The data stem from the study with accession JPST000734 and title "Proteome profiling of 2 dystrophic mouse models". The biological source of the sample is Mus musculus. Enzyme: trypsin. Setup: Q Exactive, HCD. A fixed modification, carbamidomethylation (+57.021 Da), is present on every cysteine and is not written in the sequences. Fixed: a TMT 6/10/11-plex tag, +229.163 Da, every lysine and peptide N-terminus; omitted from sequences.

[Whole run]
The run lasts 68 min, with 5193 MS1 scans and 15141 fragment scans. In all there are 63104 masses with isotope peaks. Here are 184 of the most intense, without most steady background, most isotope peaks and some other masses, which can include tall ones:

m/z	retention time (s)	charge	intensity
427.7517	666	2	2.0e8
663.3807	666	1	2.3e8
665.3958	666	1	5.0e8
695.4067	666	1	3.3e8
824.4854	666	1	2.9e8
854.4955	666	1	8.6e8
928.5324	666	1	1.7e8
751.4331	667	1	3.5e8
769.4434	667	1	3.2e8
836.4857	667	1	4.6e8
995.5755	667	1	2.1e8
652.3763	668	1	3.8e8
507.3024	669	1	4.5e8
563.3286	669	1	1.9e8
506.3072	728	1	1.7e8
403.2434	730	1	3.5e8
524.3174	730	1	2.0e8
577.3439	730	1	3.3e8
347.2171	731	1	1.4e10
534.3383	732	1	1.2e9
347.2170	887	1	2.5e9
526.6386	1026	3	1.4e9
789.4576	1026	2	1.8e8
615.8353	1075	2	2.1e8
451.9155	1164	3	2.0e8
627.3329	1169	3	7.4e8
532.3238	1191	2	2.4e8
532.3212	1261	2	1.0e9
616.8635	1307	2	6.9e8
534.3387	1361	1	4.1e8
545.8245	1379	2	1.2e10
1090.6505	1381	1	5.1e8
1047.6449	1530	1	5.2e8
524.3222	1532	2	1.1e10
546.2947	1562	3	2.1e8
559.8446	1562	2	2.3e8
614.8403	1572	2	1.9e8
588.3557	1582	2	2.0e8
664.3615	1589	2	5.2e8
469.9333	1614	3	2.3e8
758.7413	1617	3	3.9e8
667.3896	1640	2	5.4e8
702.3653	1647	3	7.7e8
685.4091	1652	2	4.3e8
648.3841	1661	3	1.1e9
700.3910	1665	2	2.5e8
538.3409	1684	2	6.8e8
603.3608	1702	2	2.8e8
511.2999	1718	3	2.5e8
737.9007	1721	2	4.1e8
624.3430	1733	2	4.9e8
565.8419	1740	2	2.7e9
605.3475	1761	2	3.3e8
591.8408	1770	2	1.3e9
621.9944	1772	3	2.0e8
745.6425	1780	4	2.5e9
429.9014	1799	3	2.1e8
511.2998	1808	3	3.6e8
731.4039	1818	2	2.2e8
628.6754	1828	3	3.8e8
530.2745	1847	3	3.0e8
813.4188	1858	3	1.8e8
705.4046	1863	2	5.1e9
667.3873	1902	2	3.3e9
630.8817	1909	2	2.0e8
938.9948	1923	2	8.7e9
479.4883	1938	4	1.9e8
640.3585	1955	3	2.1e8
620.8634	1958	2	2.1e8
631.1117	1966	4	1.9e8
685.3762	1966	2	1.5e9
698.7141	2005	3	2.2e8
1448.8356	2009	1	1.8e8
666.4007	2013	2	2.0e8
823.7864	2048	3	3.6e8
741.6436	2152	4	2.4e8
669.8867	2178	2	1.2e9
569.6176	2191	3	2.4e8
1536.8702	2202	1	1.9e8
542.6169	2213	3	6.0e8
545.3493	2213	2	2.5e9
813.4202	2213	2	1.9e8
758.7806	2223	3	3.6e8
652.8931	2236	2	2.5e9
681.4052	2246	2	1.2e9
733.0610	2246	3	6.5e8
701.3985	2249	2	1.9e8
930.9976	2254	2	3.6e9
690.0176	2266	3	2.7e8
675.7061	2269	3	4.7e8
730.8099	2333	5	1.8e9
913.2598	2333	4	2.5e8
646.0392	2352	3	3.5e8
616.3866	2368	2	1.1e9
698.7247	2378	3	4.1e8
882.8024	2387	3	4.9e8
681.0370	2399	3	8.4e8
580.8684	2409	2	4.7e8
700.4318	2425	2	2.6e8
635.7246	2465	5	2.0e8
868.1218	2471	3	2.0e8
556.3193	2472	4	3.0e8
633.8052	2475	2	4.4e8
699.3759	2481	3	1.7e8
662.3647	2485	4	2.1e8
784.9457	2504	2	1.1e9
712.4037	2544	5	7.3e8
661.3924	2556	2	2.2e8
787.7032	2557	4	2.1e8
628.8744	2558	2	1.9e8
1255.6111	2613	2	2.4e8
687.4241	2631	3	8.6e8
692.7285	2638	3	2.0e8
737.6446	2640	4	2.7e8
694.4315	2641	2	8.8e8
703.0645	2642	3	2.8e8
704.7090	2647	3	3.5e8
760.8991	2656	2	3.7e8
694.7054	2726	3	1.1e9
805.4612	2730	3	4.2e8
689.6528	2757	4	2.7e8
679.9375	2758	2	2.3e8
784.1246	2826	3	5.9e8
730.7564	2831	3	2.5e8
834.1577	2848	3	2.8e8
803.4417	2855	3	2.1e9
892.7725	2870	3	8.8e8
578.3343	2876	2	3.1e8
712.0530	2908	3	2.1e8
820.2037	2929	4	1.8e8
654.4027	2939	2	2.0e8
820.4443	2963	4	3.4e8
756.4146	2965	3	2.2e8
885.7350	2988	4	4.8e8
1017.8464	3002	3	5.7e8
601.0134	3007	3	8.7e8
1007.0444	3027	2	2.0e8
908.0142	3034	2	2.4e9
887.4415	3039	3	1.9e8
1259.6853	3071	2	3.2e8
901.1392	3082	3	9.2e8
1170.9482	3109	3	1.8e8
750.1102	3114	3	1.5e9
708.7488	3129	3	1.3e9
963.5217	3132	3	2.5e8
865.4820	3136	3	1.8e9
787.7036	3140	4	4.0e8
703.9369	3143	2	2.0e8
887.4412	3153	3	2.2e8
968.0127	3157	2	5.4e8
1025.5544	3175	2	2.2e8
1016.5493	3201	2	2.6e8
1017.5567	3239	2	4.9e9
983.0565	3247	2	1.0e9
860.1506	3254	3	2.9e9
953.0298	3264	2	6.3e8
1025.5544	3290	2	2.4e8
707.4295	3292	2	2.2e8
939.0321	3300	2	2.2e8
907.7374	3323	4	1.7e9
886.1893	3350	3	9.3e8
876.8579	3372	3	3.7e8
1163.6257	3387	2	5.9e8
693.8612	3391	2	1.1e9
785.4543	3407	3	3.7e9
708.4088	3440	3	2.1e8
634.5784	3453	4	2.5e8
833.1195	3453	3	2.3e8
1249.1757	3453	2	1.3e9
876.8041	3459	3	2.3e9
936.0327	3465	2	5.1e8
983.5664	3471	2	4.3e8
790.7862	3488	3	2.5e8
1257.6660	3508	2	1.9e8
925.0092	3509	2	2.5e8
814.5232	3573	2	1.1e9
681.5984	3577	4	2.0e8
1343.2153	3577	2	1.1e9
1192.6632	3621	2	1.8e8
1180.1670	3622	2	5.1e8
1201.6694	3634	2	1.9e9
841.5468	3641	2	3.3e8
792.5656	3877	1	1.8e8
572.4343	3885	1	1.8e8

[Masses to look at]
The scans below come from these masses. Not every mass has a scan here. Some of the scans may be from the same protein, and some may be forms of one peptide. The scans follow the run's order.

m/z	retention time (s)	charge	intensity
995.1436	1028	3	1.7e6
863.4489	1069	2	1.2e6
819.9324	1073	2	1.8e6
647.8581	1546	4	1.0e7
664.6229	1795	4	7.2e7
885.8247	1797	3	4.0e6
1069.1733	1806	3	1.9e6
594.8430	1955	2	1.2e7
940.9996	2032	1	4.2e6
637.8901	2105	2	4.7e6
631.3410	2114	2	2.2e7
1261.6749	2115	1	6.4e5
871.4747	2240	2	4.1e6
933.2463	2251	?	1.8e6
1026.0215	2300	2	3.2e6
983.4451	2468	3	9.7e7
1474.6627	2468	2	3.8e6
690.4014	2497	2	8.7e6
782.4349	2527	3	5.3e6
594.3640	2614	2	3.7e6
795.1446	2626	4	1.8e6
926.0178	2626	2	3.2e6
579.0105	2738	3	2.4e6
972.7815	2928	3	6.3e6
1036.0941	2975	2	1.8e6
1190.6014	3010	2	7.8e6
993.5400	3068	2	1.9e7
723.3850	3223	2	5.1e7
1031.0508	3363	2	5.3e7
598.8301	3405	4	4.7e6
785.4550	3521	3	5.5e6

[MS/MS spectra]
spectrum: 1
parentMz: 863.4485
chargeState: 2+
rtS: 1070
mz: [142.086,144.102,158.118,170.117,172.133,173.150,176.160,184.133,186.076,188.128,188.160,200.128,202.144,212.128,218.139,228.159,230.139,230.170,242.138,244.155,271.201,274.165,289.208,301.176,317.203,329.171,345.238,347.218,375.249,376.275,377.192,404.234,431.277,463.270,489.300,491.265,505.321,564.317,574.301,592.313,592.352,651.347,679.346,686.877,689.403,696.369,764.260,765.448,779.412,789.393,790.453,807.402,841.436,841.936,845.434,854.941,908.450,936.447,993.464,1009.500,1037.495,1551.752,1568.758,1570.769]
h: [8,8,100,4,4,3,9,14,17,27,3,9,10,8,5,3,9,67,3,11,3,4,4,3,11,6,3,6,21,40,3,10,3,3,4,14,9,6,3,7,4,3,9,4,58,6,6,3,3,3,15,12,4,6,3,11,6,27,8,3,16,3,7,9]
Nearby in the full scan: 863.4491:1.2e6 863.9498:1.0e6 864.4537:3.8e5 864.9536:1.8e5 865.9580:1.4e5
Leading candidate: SSSTSQETPSEK (very high)
From: Protein FAM210A (Fam210a, Q8BGY7)
Explained peaks:
cleaved tag: 230.170
a1: 289.208
b1: 317.203
y1: 376.275
b2: 404.234
a3: 463.270
b3: 491.265
y2: 505.321
a4: 564.317
b4-H2O: 574.301
b4: 592.313
y3: 592.352
a5: 651.347
b5: 679.346
y4: 689.403
a6: 779.412
b6-H2O: 789.393
y5: 790.453
b6: 807.402
p-NH3²⁺: 854.941
a7: 908.450
b7: 936.447
a8: 1009.500
b8: 1037.495

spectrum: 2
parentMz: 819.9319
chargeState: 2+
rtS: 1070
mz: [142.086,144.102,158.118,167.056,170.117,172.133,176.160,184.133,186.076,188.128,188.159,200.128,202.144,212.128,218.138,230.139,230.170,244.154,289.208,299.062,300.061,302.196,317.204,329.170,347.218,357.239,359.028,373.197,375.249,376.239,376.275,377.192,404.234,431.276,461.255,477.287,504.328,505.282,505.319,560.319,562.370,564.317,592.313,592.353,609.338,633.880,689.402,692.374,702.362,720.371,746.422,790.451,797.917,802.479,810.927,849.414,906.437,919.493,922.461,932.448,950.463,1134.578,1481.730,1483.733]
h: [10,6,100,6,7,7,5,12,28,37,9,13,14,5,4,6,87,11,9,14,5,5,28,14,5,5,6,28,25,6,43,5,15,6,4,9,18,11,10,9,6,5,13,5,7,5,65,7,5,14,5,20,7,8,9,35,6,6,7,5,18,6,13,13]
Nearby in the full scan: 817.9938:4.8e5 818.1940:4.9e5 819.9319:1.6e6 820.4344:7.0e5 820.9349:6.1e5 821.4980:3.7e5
Against scan 1, the neutral mass is about 87.03 Da lighter. The peaks in common include scan 1's b1, b2, y1, y2, y3, y4 and y5. Moved by the same mass: scan 1's b4 to 505.282 (b3 here), b5 to 592.313 (b4 here), b6 to 720.371 (b5 here), b7 to 849.414 (b6 here), b8 to 950.463 (b7 here).
Leading candidate: SSTSQETPSEK (very high)
From: Protein FAM210A (Fam210a, Q8BGY7)
Explained peaks:
cleaved tag: 230.170
a1: 289.208
b1: 317.204
a2: 376.239
y1: 376.275
b2: 404.234
a3: 477.287
b3: 505.282
y2: 505.319
a4: 564.317
b4: 592.313
y3: 592.353
y4: 689.402
a5: 692.374
b5-H2O: 702.362
b5: 720.371
y5: 790.451
p-H2O²⁺: 810.927
b6: 849.414
y6: 919.493
b7-H2O: 932.448
b7: 950.463
y8: 1134.578

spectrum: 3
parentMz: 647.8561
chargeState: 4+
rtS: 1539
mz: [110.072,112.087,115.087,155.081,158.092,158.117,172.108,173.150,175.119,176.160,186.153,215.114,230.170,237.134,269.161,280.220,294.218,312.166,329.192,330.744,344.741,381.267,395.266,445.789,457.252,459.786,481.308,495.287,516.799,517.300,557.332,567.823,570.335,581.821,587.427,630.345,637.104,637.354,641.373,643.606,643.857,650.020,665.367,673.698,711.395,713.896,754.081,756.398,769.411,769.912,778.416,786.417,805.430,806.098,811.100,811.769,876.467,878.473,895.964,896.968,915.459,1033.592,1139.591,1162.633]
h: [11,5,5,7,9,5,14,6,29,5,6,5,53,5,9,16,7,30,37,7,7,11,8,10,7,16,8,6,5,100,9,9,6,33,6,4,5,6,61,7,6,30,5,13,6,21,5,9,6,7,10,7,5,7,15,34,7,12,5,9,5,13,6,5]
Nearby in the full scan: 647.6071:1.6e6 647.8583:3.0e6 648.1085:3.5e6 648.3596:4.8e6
Leading candidate: KTTEDEPSEKDALQPGR (very high)
From: Fructose-1,6-bisphosphatase isozyme 2 (Fbp2, P70695)
Explained peaks:
R-NH3 immonium: 112.087
PG internal: 155.081
y1-NH3: 158.092
y1: 175.119
y2-NH3: 215.114
cleaved tag: 230.170
b1²⁺: 294.218
y3-NH3: 312.166
y3: 329.192
b2²⁺: 344.741
b3²⁺: 395.266
y4: 457.252
b4²⁺: 459.786
b5²⁺: 517.300
y8²⁺: 557.332
y5: 570.335
b6²⁺: 581.821
b1: 587.427
b7²⁺: 630.345
y6: 641.373
p-NH3⁴⁺: 643.606
p-NH3⁴⁺+i: 643.857
b11³⁺: 650.020
y10²⁺: 665.367
b12³⁺: 673.698
b13³⁺: 711.395
y11²⁺: 713.896
b14³⁺: 754.081
y7: 756.398
y12-H2O²⁺: 769.411
y12-H2O²⁺+i: 769.912
y12²⁺: 778.416
PSEKD internal: 786.417
b5: 1033.592
b6: 1162.633

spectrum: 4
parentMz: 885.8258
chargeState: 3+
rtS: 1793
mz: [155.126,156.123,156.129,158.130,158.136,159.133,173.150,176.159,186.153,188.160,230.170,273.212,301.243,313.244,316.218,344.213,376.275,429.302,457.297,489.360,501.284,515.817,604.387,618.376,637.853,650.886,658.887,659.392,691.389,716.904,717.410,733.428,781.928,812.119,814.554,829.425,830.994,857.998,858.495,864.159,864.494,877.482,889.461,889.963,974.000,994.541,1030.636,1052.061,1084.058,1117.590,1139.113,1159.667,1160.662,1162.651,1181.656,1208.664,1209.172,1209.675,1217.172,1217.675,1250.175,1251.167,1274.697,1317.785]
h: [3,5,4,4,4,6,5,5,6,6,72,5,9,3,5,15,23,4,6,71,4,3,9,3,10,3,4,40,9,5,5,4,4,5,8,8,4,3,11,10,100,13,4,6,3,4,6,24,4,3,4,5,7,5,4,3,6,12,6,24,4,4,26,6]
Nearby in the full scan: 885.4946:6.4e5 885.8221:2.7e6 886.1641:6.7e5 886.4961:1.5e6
Leading candidate: NLKSEEDM[Oxidation]KGSEDLK (very high)
From: Myoglobin (Mb, P04247)
Explained peaks:
cleaved tag: 230.170
a1: 316.218
b1: 344.213
y1: 376.275
a2: 429.302
b2: 457.297
y2: 489.360
b5²⁺: 515.817
y3: 604.387
b7²⁺: 637.853
y8-CH4SO²⁺: 659.392
y8²⁺: 691.389
y4: 733.428
b3: 814.554
p-CH4SO³⁺: 864.494
y6: 877.482
b5: 1030.636
b13²⁺: 1084.058
b6: 1159.667
b6+i: 1160.662
b7: 1274.697

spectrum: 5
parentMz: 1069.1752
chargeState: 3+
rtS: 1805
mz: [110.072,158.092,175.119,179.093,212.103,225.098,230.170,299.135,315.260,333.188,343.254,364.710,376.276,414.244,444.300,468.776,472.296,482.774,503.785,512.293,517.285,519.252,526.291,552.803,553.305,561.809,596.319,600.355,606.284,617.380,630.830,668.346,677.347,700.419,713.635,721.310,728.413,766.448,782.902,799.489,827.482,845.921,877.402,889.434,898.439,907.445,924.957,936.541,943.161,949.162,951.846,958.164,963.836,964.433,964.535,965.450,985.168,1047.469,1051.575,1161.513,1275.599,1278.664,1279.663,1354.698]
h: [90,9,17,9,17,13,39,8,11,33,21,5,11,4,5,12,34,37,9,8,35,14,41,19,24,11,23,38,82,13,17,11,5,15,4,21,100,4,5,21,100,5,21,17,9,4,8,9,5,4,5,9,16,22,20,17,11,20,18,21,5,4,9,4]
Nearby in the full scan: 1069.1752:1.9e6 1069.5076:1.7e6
Leading candidate: LEQQVHSASSGPNSGSAINM[Oxidation]SGVDSGEGTR at M+1 (very high)
From: Golgin subfamily A member 5 (Golga5, Q9QYE6)
Explained peaks:
H immonium: 110.072
y1-NH3: 158.092
y1: 175.119
PN internal: 212.103
HS internal: 225.098
cleaved tag: 230.170
PNS internal: 299.135
a1: 315.260
y3: 333.188
b1: 343.254
a2: 444.300
b2: 472.296
b6²⁺: 482.774
b7-H2O²⁺: 517.285
y5: 519.252
b7²⁺: 526.291
b8-H2O²⁺: 552.803
b8-H2O²⁺+i: 553.305
b8²⁺: 561.809
b9-H2O²⁺: 596.319
b3: 600.355
y6: 606.284
b11-H2O²⁺: 668.346
b11²⁺: 677.347
a4: 700.419
y7: 721.310
b4: 728.413
b13²⁺: 782.902
a5: 799.489
b5: 827.482
b15-H2O²⁺: 845.921
y9: 877.402
b16-H2O²⁺: 889.434
b16²⁺: 898.439
b17-H2O²⁺: 924.957
a6: 936.541
y10: 964.433
b6: 964.535
y11-CH4SO: 1047.469
b7: 1051.575
y12-CH4SO: 1161.513
b10-H2O: 1278.664
b10-H2O+i: 1279.663

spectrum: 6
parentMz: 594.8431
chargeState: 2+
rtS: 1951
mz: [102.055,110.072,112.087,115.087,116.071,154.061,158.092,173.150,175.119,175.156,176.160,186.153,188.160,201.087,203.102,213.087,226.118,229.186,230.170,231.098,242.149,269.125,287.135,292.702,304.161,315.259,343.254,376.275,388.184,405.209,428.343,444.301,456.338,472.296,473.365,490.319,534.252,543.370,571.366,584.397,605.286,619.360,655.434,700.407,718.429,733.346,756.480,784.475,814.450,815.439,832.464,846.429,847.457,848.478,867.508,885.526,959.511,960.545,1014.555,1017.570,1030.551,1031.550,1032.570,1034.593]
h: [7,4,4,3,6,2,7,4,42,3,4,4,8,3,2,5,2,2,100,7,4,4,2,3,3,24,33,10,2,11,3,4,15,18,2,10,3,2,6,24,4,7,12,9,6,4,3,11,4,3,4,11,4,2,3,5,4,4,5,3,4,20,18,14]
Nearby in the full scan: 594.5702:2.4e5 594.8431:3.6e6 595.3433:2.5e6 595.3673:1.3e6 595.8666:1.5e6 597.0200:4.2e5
Leading candidate: LLQAETER (very high)
From: Disks large-associated protein 4 (Dlgap4, B1AZP2)
Explained peaks:
E immonium: 102.055
R-NH3 immonium: 112.087
y1-NH3: 158.092
y1: 175.119
cleaved tag: 230.170
y2-NH3: 287.135
y2: 304.161
a1: 315.259
b1: 343.254
y3-NH3: 388.184
y3: 405.209
a2: 428.343
b2: 456.338
y4: 534.252
b3: 584.397
y5: 605.286
b4: 655.434
y6: 733.346
a5: 756.480
b5: 784.475
y7: 846.429
b6-H2O: 867.508
b6: 885.526

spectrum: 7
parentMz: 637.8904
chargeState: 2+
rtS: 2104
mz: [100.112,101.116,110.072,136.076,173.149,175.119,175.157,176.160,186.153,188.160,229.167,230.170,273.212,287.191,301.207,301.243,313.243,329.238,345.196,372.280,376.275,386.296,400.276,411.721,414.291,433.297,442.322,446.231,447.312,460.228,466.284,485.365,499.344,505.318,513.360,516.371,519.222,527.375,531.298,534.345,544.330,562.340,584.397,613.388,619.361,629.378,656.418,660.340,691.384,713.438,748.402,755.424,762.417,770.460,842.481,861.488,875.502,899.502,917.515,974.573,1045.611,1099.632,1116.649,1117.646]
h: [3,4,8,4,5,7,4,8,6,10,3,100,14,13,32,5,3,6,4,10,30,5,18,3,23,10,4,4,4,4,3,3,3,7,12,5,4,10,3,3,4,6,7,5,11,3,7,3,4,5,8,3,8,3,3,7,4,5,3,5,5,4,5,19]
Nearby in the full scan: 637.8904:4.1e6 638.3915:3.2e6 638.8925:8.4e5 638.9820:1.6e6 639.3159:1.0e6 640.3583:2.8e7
Leading candidate: GLIAEEGK (very high)
From: TBC1 domain family member 8B (Tbc1d8b, A3KGB4)
Explained peaks:
cleaved tag: 230.170
b1: 287.191
a2: 372.280
y1: 376.275
b2: 400.276
y2: 433.297
a3: 485.365
b3: 513.360
y3-H2O: 544.330
y3: 562.340
b4: 584.397
p-NH3²⁺: 629.378
y4: 691.384
b5: 713.438
y5: 762.417
b6: 842.481
y6: 875.502
b7: 899.502

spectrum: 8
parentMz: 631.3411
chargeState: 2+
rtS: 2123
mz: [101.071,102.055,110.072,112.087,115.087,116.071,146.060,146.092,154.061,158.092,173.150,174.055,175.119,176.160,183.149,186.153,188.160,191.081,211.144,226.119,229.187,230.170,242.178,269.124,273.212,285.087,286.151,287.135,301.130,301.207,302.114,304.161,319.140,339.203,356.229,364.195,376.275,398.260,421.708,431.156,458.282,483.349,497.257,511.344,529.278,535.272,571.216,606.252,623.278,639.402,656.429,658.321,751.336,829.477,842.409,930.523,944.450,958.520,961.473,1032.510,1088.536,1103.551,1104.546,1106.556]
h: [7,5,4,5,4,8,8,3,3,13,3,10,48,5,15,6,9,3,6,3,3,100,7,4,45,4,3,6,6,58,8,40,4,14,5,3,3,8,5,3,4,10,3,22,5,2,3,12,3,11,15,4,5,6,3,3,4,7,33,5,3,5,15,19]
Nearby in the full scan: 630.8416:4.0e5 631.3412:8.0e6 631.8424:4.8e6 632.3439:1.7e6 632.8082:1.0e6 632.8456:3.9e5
Leading candidate: APIQW[Trp->Kynurenin]EER (high)
From: Isocitrate dehydrogenase [NAD] subunit alpha, mitochondrial (Idh3a, Q9D6R2)
Explained peaks:
Q immonium: 101.071
E immonium: 102.055
R-NH3 immonium: 112.087
y1-NH3: 158.092
y1: 175.119
PI-CO internal: 183.149
PI internal: 211.144
cleaved tag: 230.170
a1: 273.212
y2-H2O: 286.151
y2-NH3: 287.135
b1: 301.207
y2: 304.161
QW[Trp->Kynurenin] internal: 319.140
PIQ internal: 339.203
b2: 398.260
a3: 483.349
b3: 511.344
PIQW[Trp->Kynurenin] internal: 529.278
y4-NH3: 606.252
y4: 623.278
b4: 639.402
PIQW[Trp->Kynurenin]E internal: 658.321
y5: 751.336
b5: 829.477
a6: 930.523
y7-NH3: 944.450
b6: 958.520
y7: 961.473

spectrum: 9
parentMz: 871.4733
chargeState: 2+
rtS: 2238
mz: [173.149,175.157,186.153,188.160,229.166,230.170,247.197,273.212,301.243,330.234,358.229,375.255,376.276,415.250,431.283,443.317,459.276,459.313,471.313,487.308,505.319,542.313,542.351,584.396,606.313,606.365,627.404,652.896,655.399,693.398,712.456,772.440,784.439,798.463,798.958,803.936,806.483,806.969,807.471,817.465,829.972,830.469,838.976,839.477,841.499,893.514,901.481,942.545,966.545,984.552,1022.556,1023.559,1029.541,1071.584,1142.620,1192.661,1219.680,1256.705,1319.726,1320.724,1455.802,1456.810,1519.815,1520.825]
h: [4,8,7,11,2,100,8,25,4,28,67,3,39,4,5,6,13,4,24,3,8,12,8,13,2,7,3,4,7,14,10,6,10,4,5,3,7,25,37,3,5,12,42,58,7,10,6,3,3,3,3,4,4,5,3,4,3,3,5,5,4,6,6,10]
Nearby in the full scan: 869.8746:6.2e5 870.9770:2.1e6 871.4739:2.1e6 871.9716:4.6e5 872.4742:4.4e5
Leading candidate: QTM[Oxidation]LESLSTEK at M+1 (high)
From: Golgin subfamily A member 5 (Golga5, Q9QYE6)
Explained peaks:
cleaved tag: 230.170
a1: 330.234
b1: 358.229
y1: 376.276
a2: 431.283
b2: 459.276
y2-H2O: 487.308
y2: 505.319
b3-CH4SO: 542.313
b3: 606.313
y3: 606.365
b4-CH4SO: 655.399
y4: 693.398
b5-CH4SO: 784.439
y5: 806.483
p-CH4SO²⁺: 838.976
p-CH4SO²⁺+i: 839.477
y6: 893.514
b7-CH4SO: 984.552
y7: 1022.556
y7+i: 1023.559
b8-CH4SO: 1071.584
y10-CH4SO: 1319.726
y10-CH4SO+i: 1320.724

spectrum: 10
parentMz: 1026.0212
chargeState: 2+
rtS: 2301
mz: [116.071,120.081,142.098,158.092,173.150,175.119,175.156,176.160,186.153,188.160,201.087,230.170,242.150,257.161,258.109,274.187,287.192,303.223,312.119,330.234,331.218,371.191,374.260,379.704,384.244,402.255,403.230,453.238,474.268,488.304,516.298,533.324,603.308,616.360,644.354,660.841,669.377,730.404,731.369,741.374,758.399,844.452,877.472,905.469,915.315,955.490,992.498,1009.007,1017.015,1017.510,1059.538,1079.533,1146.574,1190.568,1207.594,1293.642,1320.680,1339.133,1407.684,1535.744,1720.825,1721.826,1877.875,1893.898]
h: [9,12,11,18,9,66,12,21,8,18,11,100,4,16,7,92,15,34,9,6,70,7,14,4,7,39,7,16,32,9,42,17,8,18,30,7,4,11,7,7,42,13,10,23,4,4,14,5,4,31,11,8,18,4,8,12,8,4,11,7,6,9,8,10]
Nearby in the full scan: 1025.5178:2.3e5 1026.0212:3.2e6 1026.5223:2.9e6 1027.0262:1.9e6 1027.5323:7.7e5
Leading candidate: TANQNFSSQLQEAEVR (very high)
From: Myotonin-protein kinase (Dmpk, P54265)
Explained peaks:
F immonium: 120.081
y1-NH3: 158.092
y1: 175.119
EA internal: 201.087
cleaved tag: 230.170
QL internal: 242.150
y2-NH3: 257.161
QE internal: 258.109
y2: 274.187
a1: 303.223
b1: 331.218
LQE internal: 371.191
a2: 374.260
b2-H2O: 384.244
b2: 402.255
y3: 403.230
y4: 474.268
a3: 488.304
b3: 516.298
y5: 603.308
a4: 616.360
b4: 644.354
a5: 730.404
y6: 731.369
b5-NH3: 741.374
b5: 758.399
y7: 844.452
a6: 877.472
b6: 905.469
y8-NH3: 955.490
b7: 992.498
p-H2O²⁺: 1017.015
p-NH3²⁺: 1017.510
y9: 1059.538
b8: 1079.533
y10: 1146.574
b9-NH3: 1190.568
b9: 1207.594
y11: 1293.642
b10: 1320.680
y12: 1407.684
y13: 1535.744
y15: 1720.825
y15+i: 1721.826

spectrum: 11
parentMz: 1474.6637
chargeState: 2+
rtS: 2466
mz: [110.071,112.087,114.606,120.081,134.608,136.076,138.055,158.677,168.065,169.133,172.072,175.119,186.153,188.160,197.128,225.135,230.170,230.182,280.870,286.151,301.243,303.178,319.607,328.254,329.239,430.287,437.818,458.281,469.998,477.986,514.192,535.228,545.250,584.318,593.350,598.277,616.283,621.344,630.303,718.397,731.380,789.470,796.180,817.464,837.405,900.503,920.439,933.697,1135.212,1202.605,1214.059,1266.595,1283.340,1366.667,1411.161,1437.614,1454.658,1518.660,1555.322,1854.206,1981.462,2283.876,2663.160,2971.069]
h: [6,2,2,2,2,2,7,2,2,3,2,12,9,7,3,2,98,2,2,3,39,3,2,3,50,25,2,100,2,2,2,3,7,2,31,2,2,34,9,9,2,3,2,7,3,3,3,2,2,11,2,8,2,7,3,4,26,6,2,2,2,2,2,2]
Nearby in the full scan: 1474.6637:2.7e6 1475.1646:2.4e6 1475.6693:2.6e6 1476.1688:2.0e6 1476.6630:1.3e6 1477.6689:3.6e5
Leading candidate: VEYPVM[Oxidation]YSTDPENGHM[Oxidation]FNCIQR (high)
From: Glutathione S-transferase 3, mitochondrial (Mgst3, Q9CPU4)
Explained peaks:
H immonium: 110.071
R-NH3 immonium: 112.087
F immonium: 120.081
Y immonium: 136.076
PV-CO internal: 169.133
NG internal: 172.072
y1: 175.119
PV internal: 197.128
cleaved tag: 230.170
y2-NH3: 286.151
a1: 301.243
y2: 303.178
b1: 329.239
a2: 430.287
b2: 458.281
PENGH internal: 535.228
a3: 593.350
b3: 621.344
b4: 718.397
a5: 789.470
b5: 817.464
y6: 837.405
b6-CH4SO: 900.503
y7-CH4SO: 920.439
b10-CH4SO: 1366.667
y12-CH4SO: 1454.658
y12: 1518.660

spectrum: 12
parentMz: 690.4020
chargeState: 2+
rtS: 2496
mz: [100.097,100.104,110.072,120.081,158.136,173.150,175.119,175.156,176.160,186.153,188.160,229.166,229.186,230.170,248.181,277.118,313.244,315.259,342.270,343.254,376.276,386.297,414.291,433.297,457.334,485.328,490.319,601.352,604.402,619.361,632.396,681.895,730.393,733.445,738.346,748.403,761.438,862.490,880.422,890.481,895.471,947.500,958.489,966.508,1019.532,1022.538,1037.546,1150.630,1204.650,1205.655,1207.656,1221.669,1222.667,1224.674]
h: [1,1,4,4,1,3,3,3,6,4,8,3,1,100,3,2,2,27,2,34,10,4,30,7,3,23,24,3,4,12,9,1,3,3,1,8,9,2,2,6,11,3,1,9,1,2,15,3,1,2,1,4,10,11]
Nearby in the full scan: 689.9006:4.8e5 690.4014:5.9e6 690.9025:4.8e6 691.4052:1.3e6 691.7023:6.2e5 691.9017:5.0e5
Leading candidate: IAAFEEGGK (very high)
From: 1-phosphatidylinositol 4,5-bisphosphate phosphodiesterase beta-3 (Plcb3, P51432)
Explained peaks:
F immonium: 120.081
cleaved tag: 230.170
FE internal: 277.118
a1: 315.259
b1: 343.254
y1: 376.276
a2: 386.297
b2: 414.291
y2: 433.297
a3: 457.334
b3: 485.328
y3: 490.319
y4-H2O: 601.352
a4: 604.402
y4: 619.361
b4: 632.396
y5-H2O: 730.393
a5: 733.445
y5: 748.403
b5: 761.438
a6: 862.490
b6: 890.481
y6: 895.471
b7: 947.500
y7: 966.508
y8-H2O: 1019.532
y8: 1037.546

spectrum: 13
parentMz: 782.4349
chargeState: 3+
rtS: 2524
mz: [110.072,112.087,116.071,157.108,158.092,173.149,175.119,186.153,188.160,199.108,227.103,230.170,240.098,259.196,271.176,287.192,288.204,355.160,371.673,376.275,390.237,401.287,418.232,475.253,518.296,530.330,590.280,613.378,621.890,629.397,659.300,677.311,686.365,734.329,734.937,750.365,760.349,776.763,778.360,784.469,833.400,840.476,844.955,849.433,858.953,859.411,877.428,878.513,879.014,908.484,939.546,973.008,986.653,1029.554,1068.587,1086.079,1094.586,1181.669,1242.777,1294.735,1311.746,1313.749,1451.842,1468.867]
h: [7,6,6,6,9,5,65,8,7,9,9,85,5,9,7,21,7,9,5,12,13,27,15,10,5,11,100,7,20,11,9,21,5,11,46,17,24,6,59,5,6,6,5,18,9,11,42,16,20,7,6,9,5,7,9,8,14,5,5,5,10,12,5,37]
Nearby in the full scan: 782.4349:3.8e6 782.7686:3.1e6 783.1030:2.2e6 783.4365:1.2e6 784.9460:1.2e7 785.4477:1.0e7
Leading candidate: GMGDSTVPEQQKVELLR (very high)
From: Carnitine O-acetyltransferase (Crat, P47934)
Explained peaks:
R-NH3 immonium: 112.087
y1-H2O: 157.108
y1-NH3: 158.092
y1: 175.119
PE-CO internal: 199.108
PE internal: 227.103
cleaved tag: 230.170
a1: 259.196
y2-NH3: 271.176
b1: 287.192
y2: 288.204
PEQ internal: 355.160
a2: 390.237
y3: 401.287
b2: 418.232
b3: 475.253
y4: 530.330
b4: 590.280
y8-NH3²⁺: 613.378
y8²⁺: 621.890
y5: 629.397
b5-H2O: 659.300
b5: 677.311
y10²⁺: 734.937
a6: 750.365
b6-H2O: 760.349
p-NH3³⁺: 776.763
b6: 778.360
y11²⁺: 784.469
PEQQK internal: 840.476
a7: 849.433
b12²⁺: 858.953
b7-H2O: 859.411
b7: 877.428
y13²⁺: 878.513
y13²⁺+i: 879.014
b13²⁺: 908.484
PEQQKV internal: 939.546
b14²⁺: 973.008
y6: 986.653
b15²⁺: 1029.554
y8: 1242.777
y10-NH3: 1451.842
y10: 1468.867

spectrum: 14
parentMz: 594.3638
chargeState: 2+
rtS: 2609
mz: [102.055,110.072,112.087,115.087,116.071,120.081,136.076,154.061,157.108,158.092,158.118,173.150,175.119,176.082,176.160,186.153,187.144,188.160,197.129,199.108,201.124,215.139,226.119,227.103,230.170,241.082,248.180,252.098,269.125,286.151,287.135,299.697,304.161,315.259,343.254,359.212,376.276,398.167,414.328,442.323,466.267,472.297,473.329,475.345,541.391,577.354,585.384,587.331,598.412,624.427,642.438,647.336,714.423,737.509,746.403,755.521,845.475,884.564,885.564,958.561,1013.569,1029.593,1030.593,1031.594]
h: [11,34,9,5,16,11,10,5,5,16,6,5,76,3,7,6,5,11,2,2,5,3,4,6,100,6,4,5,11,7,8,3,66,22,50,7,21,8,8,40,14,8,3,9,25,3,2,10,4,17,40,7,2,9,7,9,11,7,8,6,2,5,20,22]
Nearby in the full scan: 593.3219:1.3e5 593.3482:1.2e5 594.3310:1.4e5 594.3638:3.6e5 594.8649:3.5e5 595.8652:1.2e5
Leading candidate: LVVTIEER (very high)
From: Guanylate-binding protein 3 (Gbp3, Q61107)
Explained peaks:
E immonium: 102.055
R-NH3 immonium: 112.087
y1-H2O: 157.108
y1-NH3: 158.092
y1: 175.119
TI-CO internal: 187.144
TI-H2O internal: 197.129
VT internal: 201.124
TI internal: 215.139
cleaved tag: 230.170
y2-H2O: 286.151
y2-NH3: 287.135
y2: 304.161
a1: 315.259
b1: 343.254
a2: 414.328
b2: 442.323
b3: 541.391
b4-H2O: 624.427
b4: 642.438
y5: 647.336
b5-H2O: 737.509
y6: 746.403
b5: 755.521
y7: 845.475
b6: 884.564

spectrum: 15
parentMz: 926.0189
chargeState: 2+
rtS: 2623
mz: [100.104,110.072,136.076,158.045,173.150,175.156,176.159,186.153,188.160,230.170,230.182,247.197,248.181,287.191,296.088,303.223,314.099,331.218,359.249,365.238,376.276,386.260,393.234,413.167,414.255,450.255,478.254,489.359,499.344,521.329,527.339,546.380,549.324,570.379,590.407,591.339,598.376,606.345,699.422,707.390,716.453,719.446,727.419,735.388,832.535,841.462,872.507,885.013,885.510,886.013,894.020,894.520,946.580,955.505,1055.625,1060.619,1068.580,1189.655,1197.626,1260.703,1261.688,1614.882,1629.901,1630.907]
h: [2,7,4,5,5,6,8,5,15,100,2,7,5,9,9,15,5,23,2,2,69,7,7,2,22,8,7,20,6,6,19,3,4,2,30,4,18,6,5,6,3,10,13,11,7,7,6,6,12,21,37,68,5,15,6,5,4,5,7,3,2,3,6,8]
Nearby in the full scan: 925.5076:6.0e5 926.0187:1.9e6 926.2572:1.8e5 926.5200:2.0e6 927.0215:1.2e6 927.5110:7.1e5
Leading candidate: TM[Oxidation]LAENNLETLK (very high)
From: Caspase-8 (Casp8, O89110)
Explained peaks:
cleaved tag: 230.170
a1: 303.223
b1: 331.218
y1-NH3: 359.249
y1: 376.276
b2-CH4SO: 414.255
a2: 450.255
b2: 478.254
y2: 489.359
b3-CH4SO: 527.339
y3: 590.407
b3: 591.339
b4-CH4SO: 598.376
y4: 719.446
b5-CH4SO: 727.419
y5: 832.535
b6-CH4SO: 841.462
p-CH4SO²⁺: 894.020
p-CH4SO²⁺+i: 894.520
y6: 946.580
b7-CH4SO: 955.505
y7: 1060.619
y8: 1189.655
b9-CH4SO: 1197.626
y9: 1260.703

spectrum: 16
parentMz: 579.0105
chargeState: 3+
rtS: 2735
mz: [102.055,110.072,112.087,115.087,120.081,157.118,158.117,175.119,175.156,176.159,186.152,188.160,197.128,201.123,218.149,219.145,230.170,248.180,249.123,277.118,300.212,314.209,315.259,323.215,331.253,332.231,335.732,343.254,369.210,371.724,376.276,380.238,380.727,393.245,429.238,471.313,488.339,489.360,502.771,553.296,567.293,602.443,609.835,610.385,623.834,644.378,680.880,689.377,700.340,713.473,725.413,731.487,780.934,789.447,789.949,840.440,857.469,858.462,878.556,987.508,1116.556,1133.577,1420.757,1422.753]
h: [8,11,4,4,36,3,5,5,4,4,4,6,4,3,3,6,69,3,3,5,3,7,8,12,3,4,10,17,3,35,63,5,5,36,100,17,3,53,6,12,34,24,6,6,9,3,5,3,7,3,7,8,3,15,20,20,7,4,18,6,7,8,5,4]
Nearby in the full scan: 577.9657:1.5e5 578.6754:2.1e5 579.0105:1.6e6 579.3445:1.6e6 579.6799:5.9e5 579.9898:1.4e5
Leading candidate: LQRDDFEILK (very high)
From: Myotonin-protein kinase (Dmpk, P54265) (or a close relative)
Explained peaks:
E immonium: 102.055
R-NH3 immonium: 112.087
F immonium: 120.081
cleaved tag: 230.170
FE-CO internal: 249.123
FE internal: 277.118
b3²⁺: 314.209
a1: 315.259
b1: 343.254
b4²⁺: 371.724
y1: 376.276
b5²⁺: 429.238
b2: 471.313
y2: 489.360
b6²⁺: 502.771
b7²⁺: 567.293
y3: 602.443
b3-NH3: 610.385
b8²⁺: 623.834
y4-H2O: 713.473
b4-NH3: 725.413
y4: 731.487
b5-NH3: 840.440
b5: 857.469
y5: 878.556
b6-NH3: 987.508
b7-NH3: 1116.556
b7: 1133.577

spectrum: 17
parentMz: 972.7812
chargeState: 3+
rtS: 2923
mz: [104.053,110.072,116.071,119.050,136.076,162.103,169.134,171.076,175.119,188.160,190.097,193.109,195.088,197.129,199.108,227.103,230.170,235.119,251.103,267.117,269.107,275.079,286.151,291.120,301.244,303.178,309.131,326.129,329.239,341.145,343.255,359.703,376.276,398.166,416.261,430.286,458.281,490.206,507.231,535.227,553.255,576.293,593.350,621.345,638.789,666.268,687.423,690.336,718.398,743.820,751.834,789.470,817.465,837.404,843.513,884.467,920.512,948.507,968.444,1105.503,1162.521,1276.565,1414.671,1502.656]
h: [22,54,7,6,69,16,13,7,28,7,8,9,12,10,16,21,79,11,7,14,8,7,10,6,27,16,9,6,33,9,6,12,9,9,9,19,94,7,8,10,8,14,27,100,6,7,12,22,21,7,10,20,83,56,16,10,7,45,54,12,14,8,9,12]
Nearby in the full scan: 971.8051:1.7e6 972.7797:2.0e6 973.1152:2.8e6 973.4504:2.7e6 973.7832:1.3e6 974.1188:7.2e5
Compared with scan 11, the neutral mass is about 31.99 Da lighter. Shared peaks include scan 11's b1, b2, b3, b4, b5, y1, y2 and y6.
Leading candidate: VEYPVMYSTDPENGHMFNCIQR (very high)
From: Glutathione S-transferase 3, mitochondrial (Mgst3, Q9CPU4)
Explained peaks:
M immonium: 104.053
H immonium: 110.072
Y immonium: 136.076
PV-CO internal: 169.134
y1: 175.119
GH internal: 195.088
PV internal: 197.129
PE-CO internal: 199.108
PE internal: 227.103
cleaved tag: 230.170
YS internal: 251.103
HM internal: 269.107
NC internal: 275.079
y2-NH3: 286.151
a1: 301.244
y2: 303.178
NGH internal: 309.131
GHM internal: 326.129
b1: 329.239
PEN internal: 341.145
PENG internal: 398.166
y3: 416.261
a2: 430.286
b2: 458.281
PENGH internal: 535.227
y8²⁺: 553.255
y4: 576.293
a3: 593.350
b3: 621.345
y10²⁺: 638.789
PENGHM internal: 666.268
y5: 690.336
b4: 718.398
y12²⁺: 751.834
a5: 789.470
b5: 817.465
y6: 837.404
a6: 920.512
b6: 948.507
y7: 968.444
y8: 1105.503
y9: 1162.521
y10: 1276.565
b10: 1414.671
y12: 1502.656

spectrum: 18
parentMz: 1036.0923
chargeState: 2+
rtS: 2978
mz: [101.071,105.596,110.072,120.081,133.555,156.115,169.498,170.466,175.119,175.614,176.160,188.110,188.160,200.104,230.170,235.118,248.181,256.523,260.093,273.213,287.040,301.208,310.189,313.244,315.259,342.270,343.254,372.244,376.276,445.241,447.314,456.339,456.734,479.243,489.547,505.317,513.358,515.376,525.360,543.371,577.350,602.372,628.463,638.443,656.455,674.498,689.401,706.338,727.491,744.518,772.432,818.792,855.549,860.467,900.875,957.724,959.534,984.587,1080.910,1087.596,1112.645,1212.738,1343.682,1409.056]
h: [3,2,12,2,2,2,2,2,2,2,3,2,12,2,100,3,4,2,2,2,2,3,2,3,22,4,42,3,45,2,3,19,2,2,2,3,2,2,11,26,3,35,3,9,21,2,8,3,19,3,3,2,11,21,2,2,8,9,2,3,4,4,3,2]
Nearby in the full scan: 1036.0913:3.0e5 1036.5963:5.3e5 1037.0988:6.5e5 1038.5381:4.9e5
Leading candidate: ILSLAQEQVGNSPEK (very high)
From: Complement C4-A (C4a, A0AAQ4VMX2) (or a close relative)
Explained peaks:
Q immonium: 101.071
AQ internal: 200.104
cleaved tag: 230.170
a1: 315.259
b1: 343.254
y1: 376.276
b2: 456.339
y2: 505.317
a3: 515.376
b3-H2O: 525.360
b3: 543.371
y3: 602.372
a4: 628.463
b4-H2O: 638.443
b4: 656.455
y4: 689.401
b5: 727.491
b6: 855.549
y6: 860.467
y7: 959.534
b7: 984.587
y8: 1087.596
b8: 1112.645

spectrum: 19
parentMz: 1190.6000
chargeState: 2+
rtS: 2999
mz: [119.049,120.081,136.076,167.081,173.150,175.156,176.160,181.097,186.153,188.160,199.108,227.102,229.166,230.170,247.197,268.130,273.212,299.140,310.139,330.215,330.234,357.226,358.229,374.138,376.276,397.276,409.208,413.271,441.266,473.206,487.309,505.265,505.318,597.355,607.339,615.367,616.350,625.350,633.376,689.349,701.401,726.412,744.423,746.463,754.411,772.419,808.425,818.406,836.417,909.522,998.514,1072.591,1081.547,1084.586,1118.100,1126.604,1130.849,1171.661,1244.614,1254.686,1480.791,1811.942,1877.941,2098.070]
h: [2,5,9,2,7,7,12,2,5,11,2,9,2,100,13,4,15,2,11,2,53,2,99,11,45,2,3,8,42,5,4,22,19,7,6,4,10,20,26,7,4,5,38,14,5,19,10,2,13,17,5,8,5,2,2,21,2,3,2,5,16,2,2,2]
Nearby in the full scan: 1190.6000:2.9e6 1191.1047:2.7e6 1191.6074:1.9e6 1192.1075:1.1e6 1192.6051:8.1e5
Leading candidate: QM[Oxidation]PSFPEM[Oxidation]VYYIQEK (very high)
From: Proteasome adapter and scaffold protein ECM29 (Ecpas, Q6PDI5)
Explained peaks:
F immonium: 120.081
Y immonium: 136.076
PE-CO internal: 199.108
PE internal: 227.102
cleaved tag: 230.170
a1: 330.234
b1: 358.229
PEM[Oxidation] internal: 374.138
y1: 376.276
b2-CH4SO: 441.266
PEM[Oxidation]V internal: 473.206
y2-H2O: 487.309
b2: 505.265
y2: 505.318
y3-H2O: 615.367
y3-NH3: 616.350
b4-CH4SO: 625.350
y3: 633.376
b4: 689.349
y4: 746.463
b5-CH4SO: 772.419
a5: 808.425
b5-H2O: 818.406
b5: 836.417
y5: 909.522
b7-CH4SO: 998.514
y6: 1072.591
y7: 1171.661
b9-CH4SO: 1244.614
y8-CH4SO: 1254.686
y10-CH4SO: 1480.791
y13-CH4SO: 1811.942

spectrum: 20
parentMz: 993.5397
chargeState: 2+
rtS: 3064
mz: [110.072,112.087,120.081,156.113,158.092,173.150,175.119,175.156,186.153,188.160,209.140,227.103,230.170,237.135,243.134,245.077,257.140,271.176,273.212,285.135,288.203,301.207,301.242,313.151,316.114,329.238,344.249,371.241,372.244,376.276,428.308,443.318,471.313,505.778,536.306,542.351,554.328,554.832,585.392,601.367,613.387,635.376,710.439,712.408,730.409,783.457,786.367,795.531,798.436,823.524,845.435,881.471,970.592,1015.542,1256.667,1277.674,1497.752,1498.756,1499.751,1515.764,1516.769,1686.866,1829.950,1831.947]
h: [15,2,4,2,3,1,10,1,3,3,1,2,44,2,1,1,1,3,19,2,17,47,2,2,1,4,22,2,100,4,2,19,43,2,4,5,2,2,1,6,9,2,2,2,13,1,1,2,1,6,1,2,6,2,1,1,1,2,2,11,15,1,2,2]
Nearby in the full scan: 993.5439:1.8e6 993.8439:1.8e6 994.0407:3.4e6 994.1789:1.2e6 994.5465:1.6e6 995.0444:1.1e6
Leading candidate: AAVPSGASTGIDEALELR (moderate)
Explained peaks:
R-NH3 immonium: 112.087
y1-NH3: 158.092
y1: 175.119
cleaved tag: 230.170
LE internal: 243.134
DE internal: 245.077
y2-NH3: 271.176
a1: 273.212
y2: 288.203
b1: 301.207
PSGA internal: 313.151
DEA internal: 316.114
a2: 344.249
b2: 372.244
a3: 443.318
b3: 471.313
y5: 601.367
y6: 730.409
b7: 783.457
y7: 845.435
y9: 1015.542
b12: 1256.667
y15-H2O: 1497.752
y15-H2O+i: 1498.756
y15-H2O+2i: 1499.751
y15: 1515.764
y15+i: 1516.769

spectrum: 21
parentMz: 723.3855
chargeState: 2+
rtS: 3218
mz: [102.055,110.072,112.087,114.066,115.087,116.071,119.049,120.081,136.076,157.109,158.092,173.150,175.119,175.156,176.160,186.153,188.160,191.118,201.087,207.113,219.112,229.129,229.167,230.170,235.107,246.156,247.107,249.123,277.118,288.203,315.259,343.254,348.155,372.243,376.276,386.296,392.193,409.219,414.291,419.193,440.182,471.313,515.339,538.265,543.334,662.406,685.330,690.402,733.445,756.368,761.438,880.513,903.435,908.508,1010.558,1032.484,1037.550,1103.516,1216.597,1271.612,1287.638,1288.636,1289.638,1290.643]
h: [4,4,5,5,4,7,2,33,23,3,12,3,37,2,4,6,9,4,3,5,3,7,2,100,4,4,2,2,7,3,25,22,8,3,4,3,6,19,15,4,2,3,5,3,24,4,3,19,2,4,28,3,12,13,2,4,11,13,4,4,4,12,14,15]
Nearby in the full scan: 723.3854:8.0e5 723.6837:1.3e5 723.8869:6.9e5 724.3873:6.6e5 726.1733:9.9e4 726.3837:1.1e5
Leading candidate: IAEFAFEYAR (very high)
From: Isocitrate dehydrogenase [NAD] subunit alpha, mitochondrial (Idh3a, Q9D6R2)
Explained peaks:
E immonium: 102.055
R-NH3 immonium: 112.087
F immonium: 120.081
Y immonium: 136.076
y1-H2O: 157.109
y1-NH3: 158.092
y1: 175.119
FA-CO internal: 191.118
AE internal: 201.087
YA-CO internal: 207.113
FA internal: 219.112
y2-NH3: 229.129
cleaved tag: 230.170
YA internal: 235.107
y2: 246.156
EF-CO internal: 249.123
EF internal: 277.118
a1: 315.259
b1: 343.254
AEF internal: 348.155
a2: 386.296
y3-NH3: 392.193
y3: 409.219
b2: 414.291
AEFA internal: 419.193
FEY internal: 440.182
a3: 515.339
y4: 538.265
b3: 543.334
a4: 662.406
y5: 685.330
b4: 690.402
a5: 733.445
y6: 756.368
b5: 761.438
a6: 880.513
y7: 903.435
b6: 908.508
y8: 1032.484
b7: 1037.550
y9: 1103.516

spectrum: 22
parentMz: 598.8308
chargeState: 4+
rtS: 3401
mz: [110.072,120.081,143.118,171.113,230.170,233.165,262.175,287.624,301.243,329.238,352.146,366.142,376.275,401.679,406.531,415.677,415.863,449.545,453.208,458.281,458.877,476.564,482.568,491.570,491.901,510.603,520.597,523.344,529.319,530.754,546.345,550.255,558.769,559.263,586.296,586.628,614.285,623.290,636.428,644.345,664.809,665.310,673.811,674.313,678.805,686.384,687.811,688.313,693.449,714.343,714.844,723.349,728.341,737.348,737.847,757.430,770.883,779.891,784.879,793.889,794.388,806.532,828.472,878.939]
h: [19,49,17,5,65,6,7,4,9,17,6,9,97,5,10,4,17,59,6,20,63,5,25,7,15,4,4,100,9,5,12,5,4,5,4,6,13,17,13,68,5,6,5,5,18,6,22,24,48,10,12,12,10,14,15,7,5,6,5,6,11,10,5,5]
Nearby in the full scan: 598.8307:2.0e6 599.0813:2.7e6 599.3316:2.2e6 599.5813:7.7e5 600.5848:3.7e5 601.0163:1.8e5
Leading candidate: unassigned

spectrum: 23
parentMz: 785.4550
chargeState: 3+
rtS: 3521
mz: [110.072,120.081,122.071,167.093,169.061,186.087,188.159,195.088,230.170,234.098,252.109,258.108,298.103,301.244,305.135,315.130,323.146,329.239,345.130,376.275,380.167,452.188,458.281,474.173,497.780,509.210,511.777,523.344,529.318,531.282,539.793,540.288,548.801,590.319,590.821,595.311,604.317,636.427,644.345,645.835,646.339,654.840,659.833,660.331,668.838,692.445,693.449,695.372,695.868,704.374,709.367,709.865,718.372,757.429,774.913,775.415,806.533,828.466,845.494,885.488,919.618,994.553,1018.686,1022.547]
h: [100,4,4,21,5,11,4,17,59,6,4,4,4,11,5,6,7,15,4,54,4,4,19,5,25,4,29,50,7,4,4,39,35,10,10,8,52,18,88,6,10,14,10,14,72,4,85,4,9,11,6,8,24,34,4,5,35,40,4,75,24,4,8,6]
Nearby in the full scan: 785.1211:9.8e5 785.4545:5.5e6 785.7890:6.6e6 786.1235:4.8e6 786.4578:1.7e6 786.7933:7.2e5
Leading candidate: VEADLAGHGQEVLIGLFK (very high)
From: Myoglobin (Mb, P04247)
Explained peaks:
H immonium: 110.072
F immonium: 120.081
GH-CO internal: 167.093
GQ internal: 186.087
GH internal: 195.088
cleaved tag: 230.170
GHG internal: 252.109
QE internal: 258.108
a1: 301.244
GQE internal: 315.130
HGQ internal: 323.146
b1: 329.239
y1: 376.275
GHGQ internal: 380.167
HGQE internal: 452.188
b2: 458.281
b8²⁺: 511.777
y2: 523.344
b3: 529.318
b9-H2O²⁺: 531.282
b9²⁺: 540.288
b10-H2O²⁺: 595.311
b10²⁺: 604.317
y3: 636.427
b4: 644.345
b11-H2O²⁺: 659.833
b11-NH3²⁺: 660.331
b11²⁺: 668.838
y4: 693.449
b12-H2O²⁺: 709.367
b12-NH3²⁺: 709.865
b12²⁺: 718.372
b5: 757.429
b13²⁺: 774.913
b13²⁺+i: 775.415
y5: 806.533
b6: 828.466
b7: 885.488
y6: 919.618
a8: 994.553
y7: 1018.686
b8: 1022.547

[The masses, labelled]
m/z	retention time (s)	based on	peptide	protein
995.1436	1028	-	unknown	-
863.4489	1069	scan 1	SSSTSQETPSEK	Fam210a
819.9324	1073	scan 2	SSTSQETPSEK	Fam210a
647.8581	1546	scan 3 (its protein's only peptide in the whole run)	KTTEDEPSEKDALQPGR	Fbp2 (rests on one peptide)
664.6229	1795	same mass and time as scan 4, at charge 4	NLKSEEDM[Oxidation]KGSEDLK	Mb
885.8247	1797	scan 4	NLKSEEDM[Oxidation]KGSEDLK	Mb
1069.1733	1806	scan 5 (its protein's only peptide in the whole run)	LEQQVHSASSGPNSGSAINM[Oxidation]SGVDSGEGTR at M+1	Golga5 (rests on one peptide)
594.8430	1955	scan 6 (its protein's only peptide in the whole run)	LLQAETER	Dlgap4 (rests on one peptide)
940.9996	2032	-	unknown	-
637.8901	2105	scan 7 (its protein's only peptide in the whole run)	GLIAEEGK	Tbc1d8b (rests on one peptide)
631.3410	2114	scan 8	APIQW[Trp->Kynurenin]EER	Idh3a
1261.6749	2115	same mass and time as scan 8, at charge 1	APIQW[Trp->Kynurenin]EER	Idh3a
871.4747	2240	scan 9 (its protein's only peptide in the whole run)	QTM[Oxidation]LESLSTEK at M+1	Golga5 (rests on one peptide)
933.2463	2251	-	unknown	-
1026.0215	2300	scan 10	TANQNFSSQLQEAEVR	Dmpk
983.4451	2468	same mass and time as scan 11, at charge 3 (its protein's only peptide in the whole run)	VEYPVM[Oxidation]YSTDPENGHM[Oxidation]FNCIQR	Mgst3 (rests on one peptide)
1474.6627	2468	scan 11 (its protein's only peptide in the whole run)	VEYPVM[Oxidation]YSTDPENGHM[Oxidation]FNCIQR	Mgst3 (rests on one peptide)
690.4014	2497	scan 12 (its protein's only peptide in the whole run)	IAAFEEGGK	Plcb3 (rests on one peptide)
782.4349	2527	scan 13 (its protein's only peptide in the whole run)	GMGDSTVPEQQKVELLR	Crat (rests on one peptide)
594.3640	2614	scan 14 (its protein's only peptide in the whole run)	LVVTIEER	Gbp3 (rests on one peptide)
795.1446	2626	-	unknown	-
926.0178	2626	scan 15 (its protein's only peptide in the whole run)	TM[Oxidation]LAENNLETLK	Casp8 (rests on one peptide)
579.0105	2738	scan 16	LQRDDFEILK	Dmpk (or a close relative)
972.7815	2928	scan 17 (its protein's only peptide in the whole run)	VEYPVMYSTDPENGHMFNCIQR	Mgst3 (rests on one peptide)
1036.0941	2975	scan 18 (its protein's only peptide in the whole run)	ILSLAQEQVGNSPEK	C4a (or a close relative) (rests on one peptide)
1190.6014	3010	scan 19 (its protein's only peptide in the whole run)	QM[Oxidation]PSFPEM[Oxidation]VYYIQEK	Ecpas (rests on one peptide)
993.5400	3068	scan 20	AAVPSGASTGIDEALELR (uncertain)	-
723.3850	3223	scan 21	IAEFAFEYAR	Idh3a
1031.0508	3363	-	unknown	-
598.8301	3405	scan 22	unknown	-
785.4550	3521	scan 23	VEADLAGHGQEVLIGLFK	Mb

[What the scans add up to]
- Scans 1 and 2: 2 peptides of Protein FAM210A (Fam210a, Q8BGY7). These scans cover residues 98-109 of its 273 residues.
- Scans 4 and 23: 2 peptides of Myoglobin (Mb, P04247). These scans cover residues 18-35 and 49-63 of its 154 residues.
- Scans 5 and 9: 2 peptides of Golgin subfamily A member 5 (Golga5, Q9QYE6). These scans cover residues 600-610 and 620-649 of its 729 residues.
- Scans 8 and 21: 2 peptides of Isocitrate dehydrogenase [NAD] subunit alpha, mitochondrial (Idh3a, Q9D6R2). These scans cover residues 59-66 and 179-188 of its 366 residues.
- Scans 10 and 16: 2 peptides of Myotonin-protein kinase (Dmpk, P54265). These scans cover residues 66-75 and 496-511 of its 631 residues. 1 of the peptides could also come from a close relative.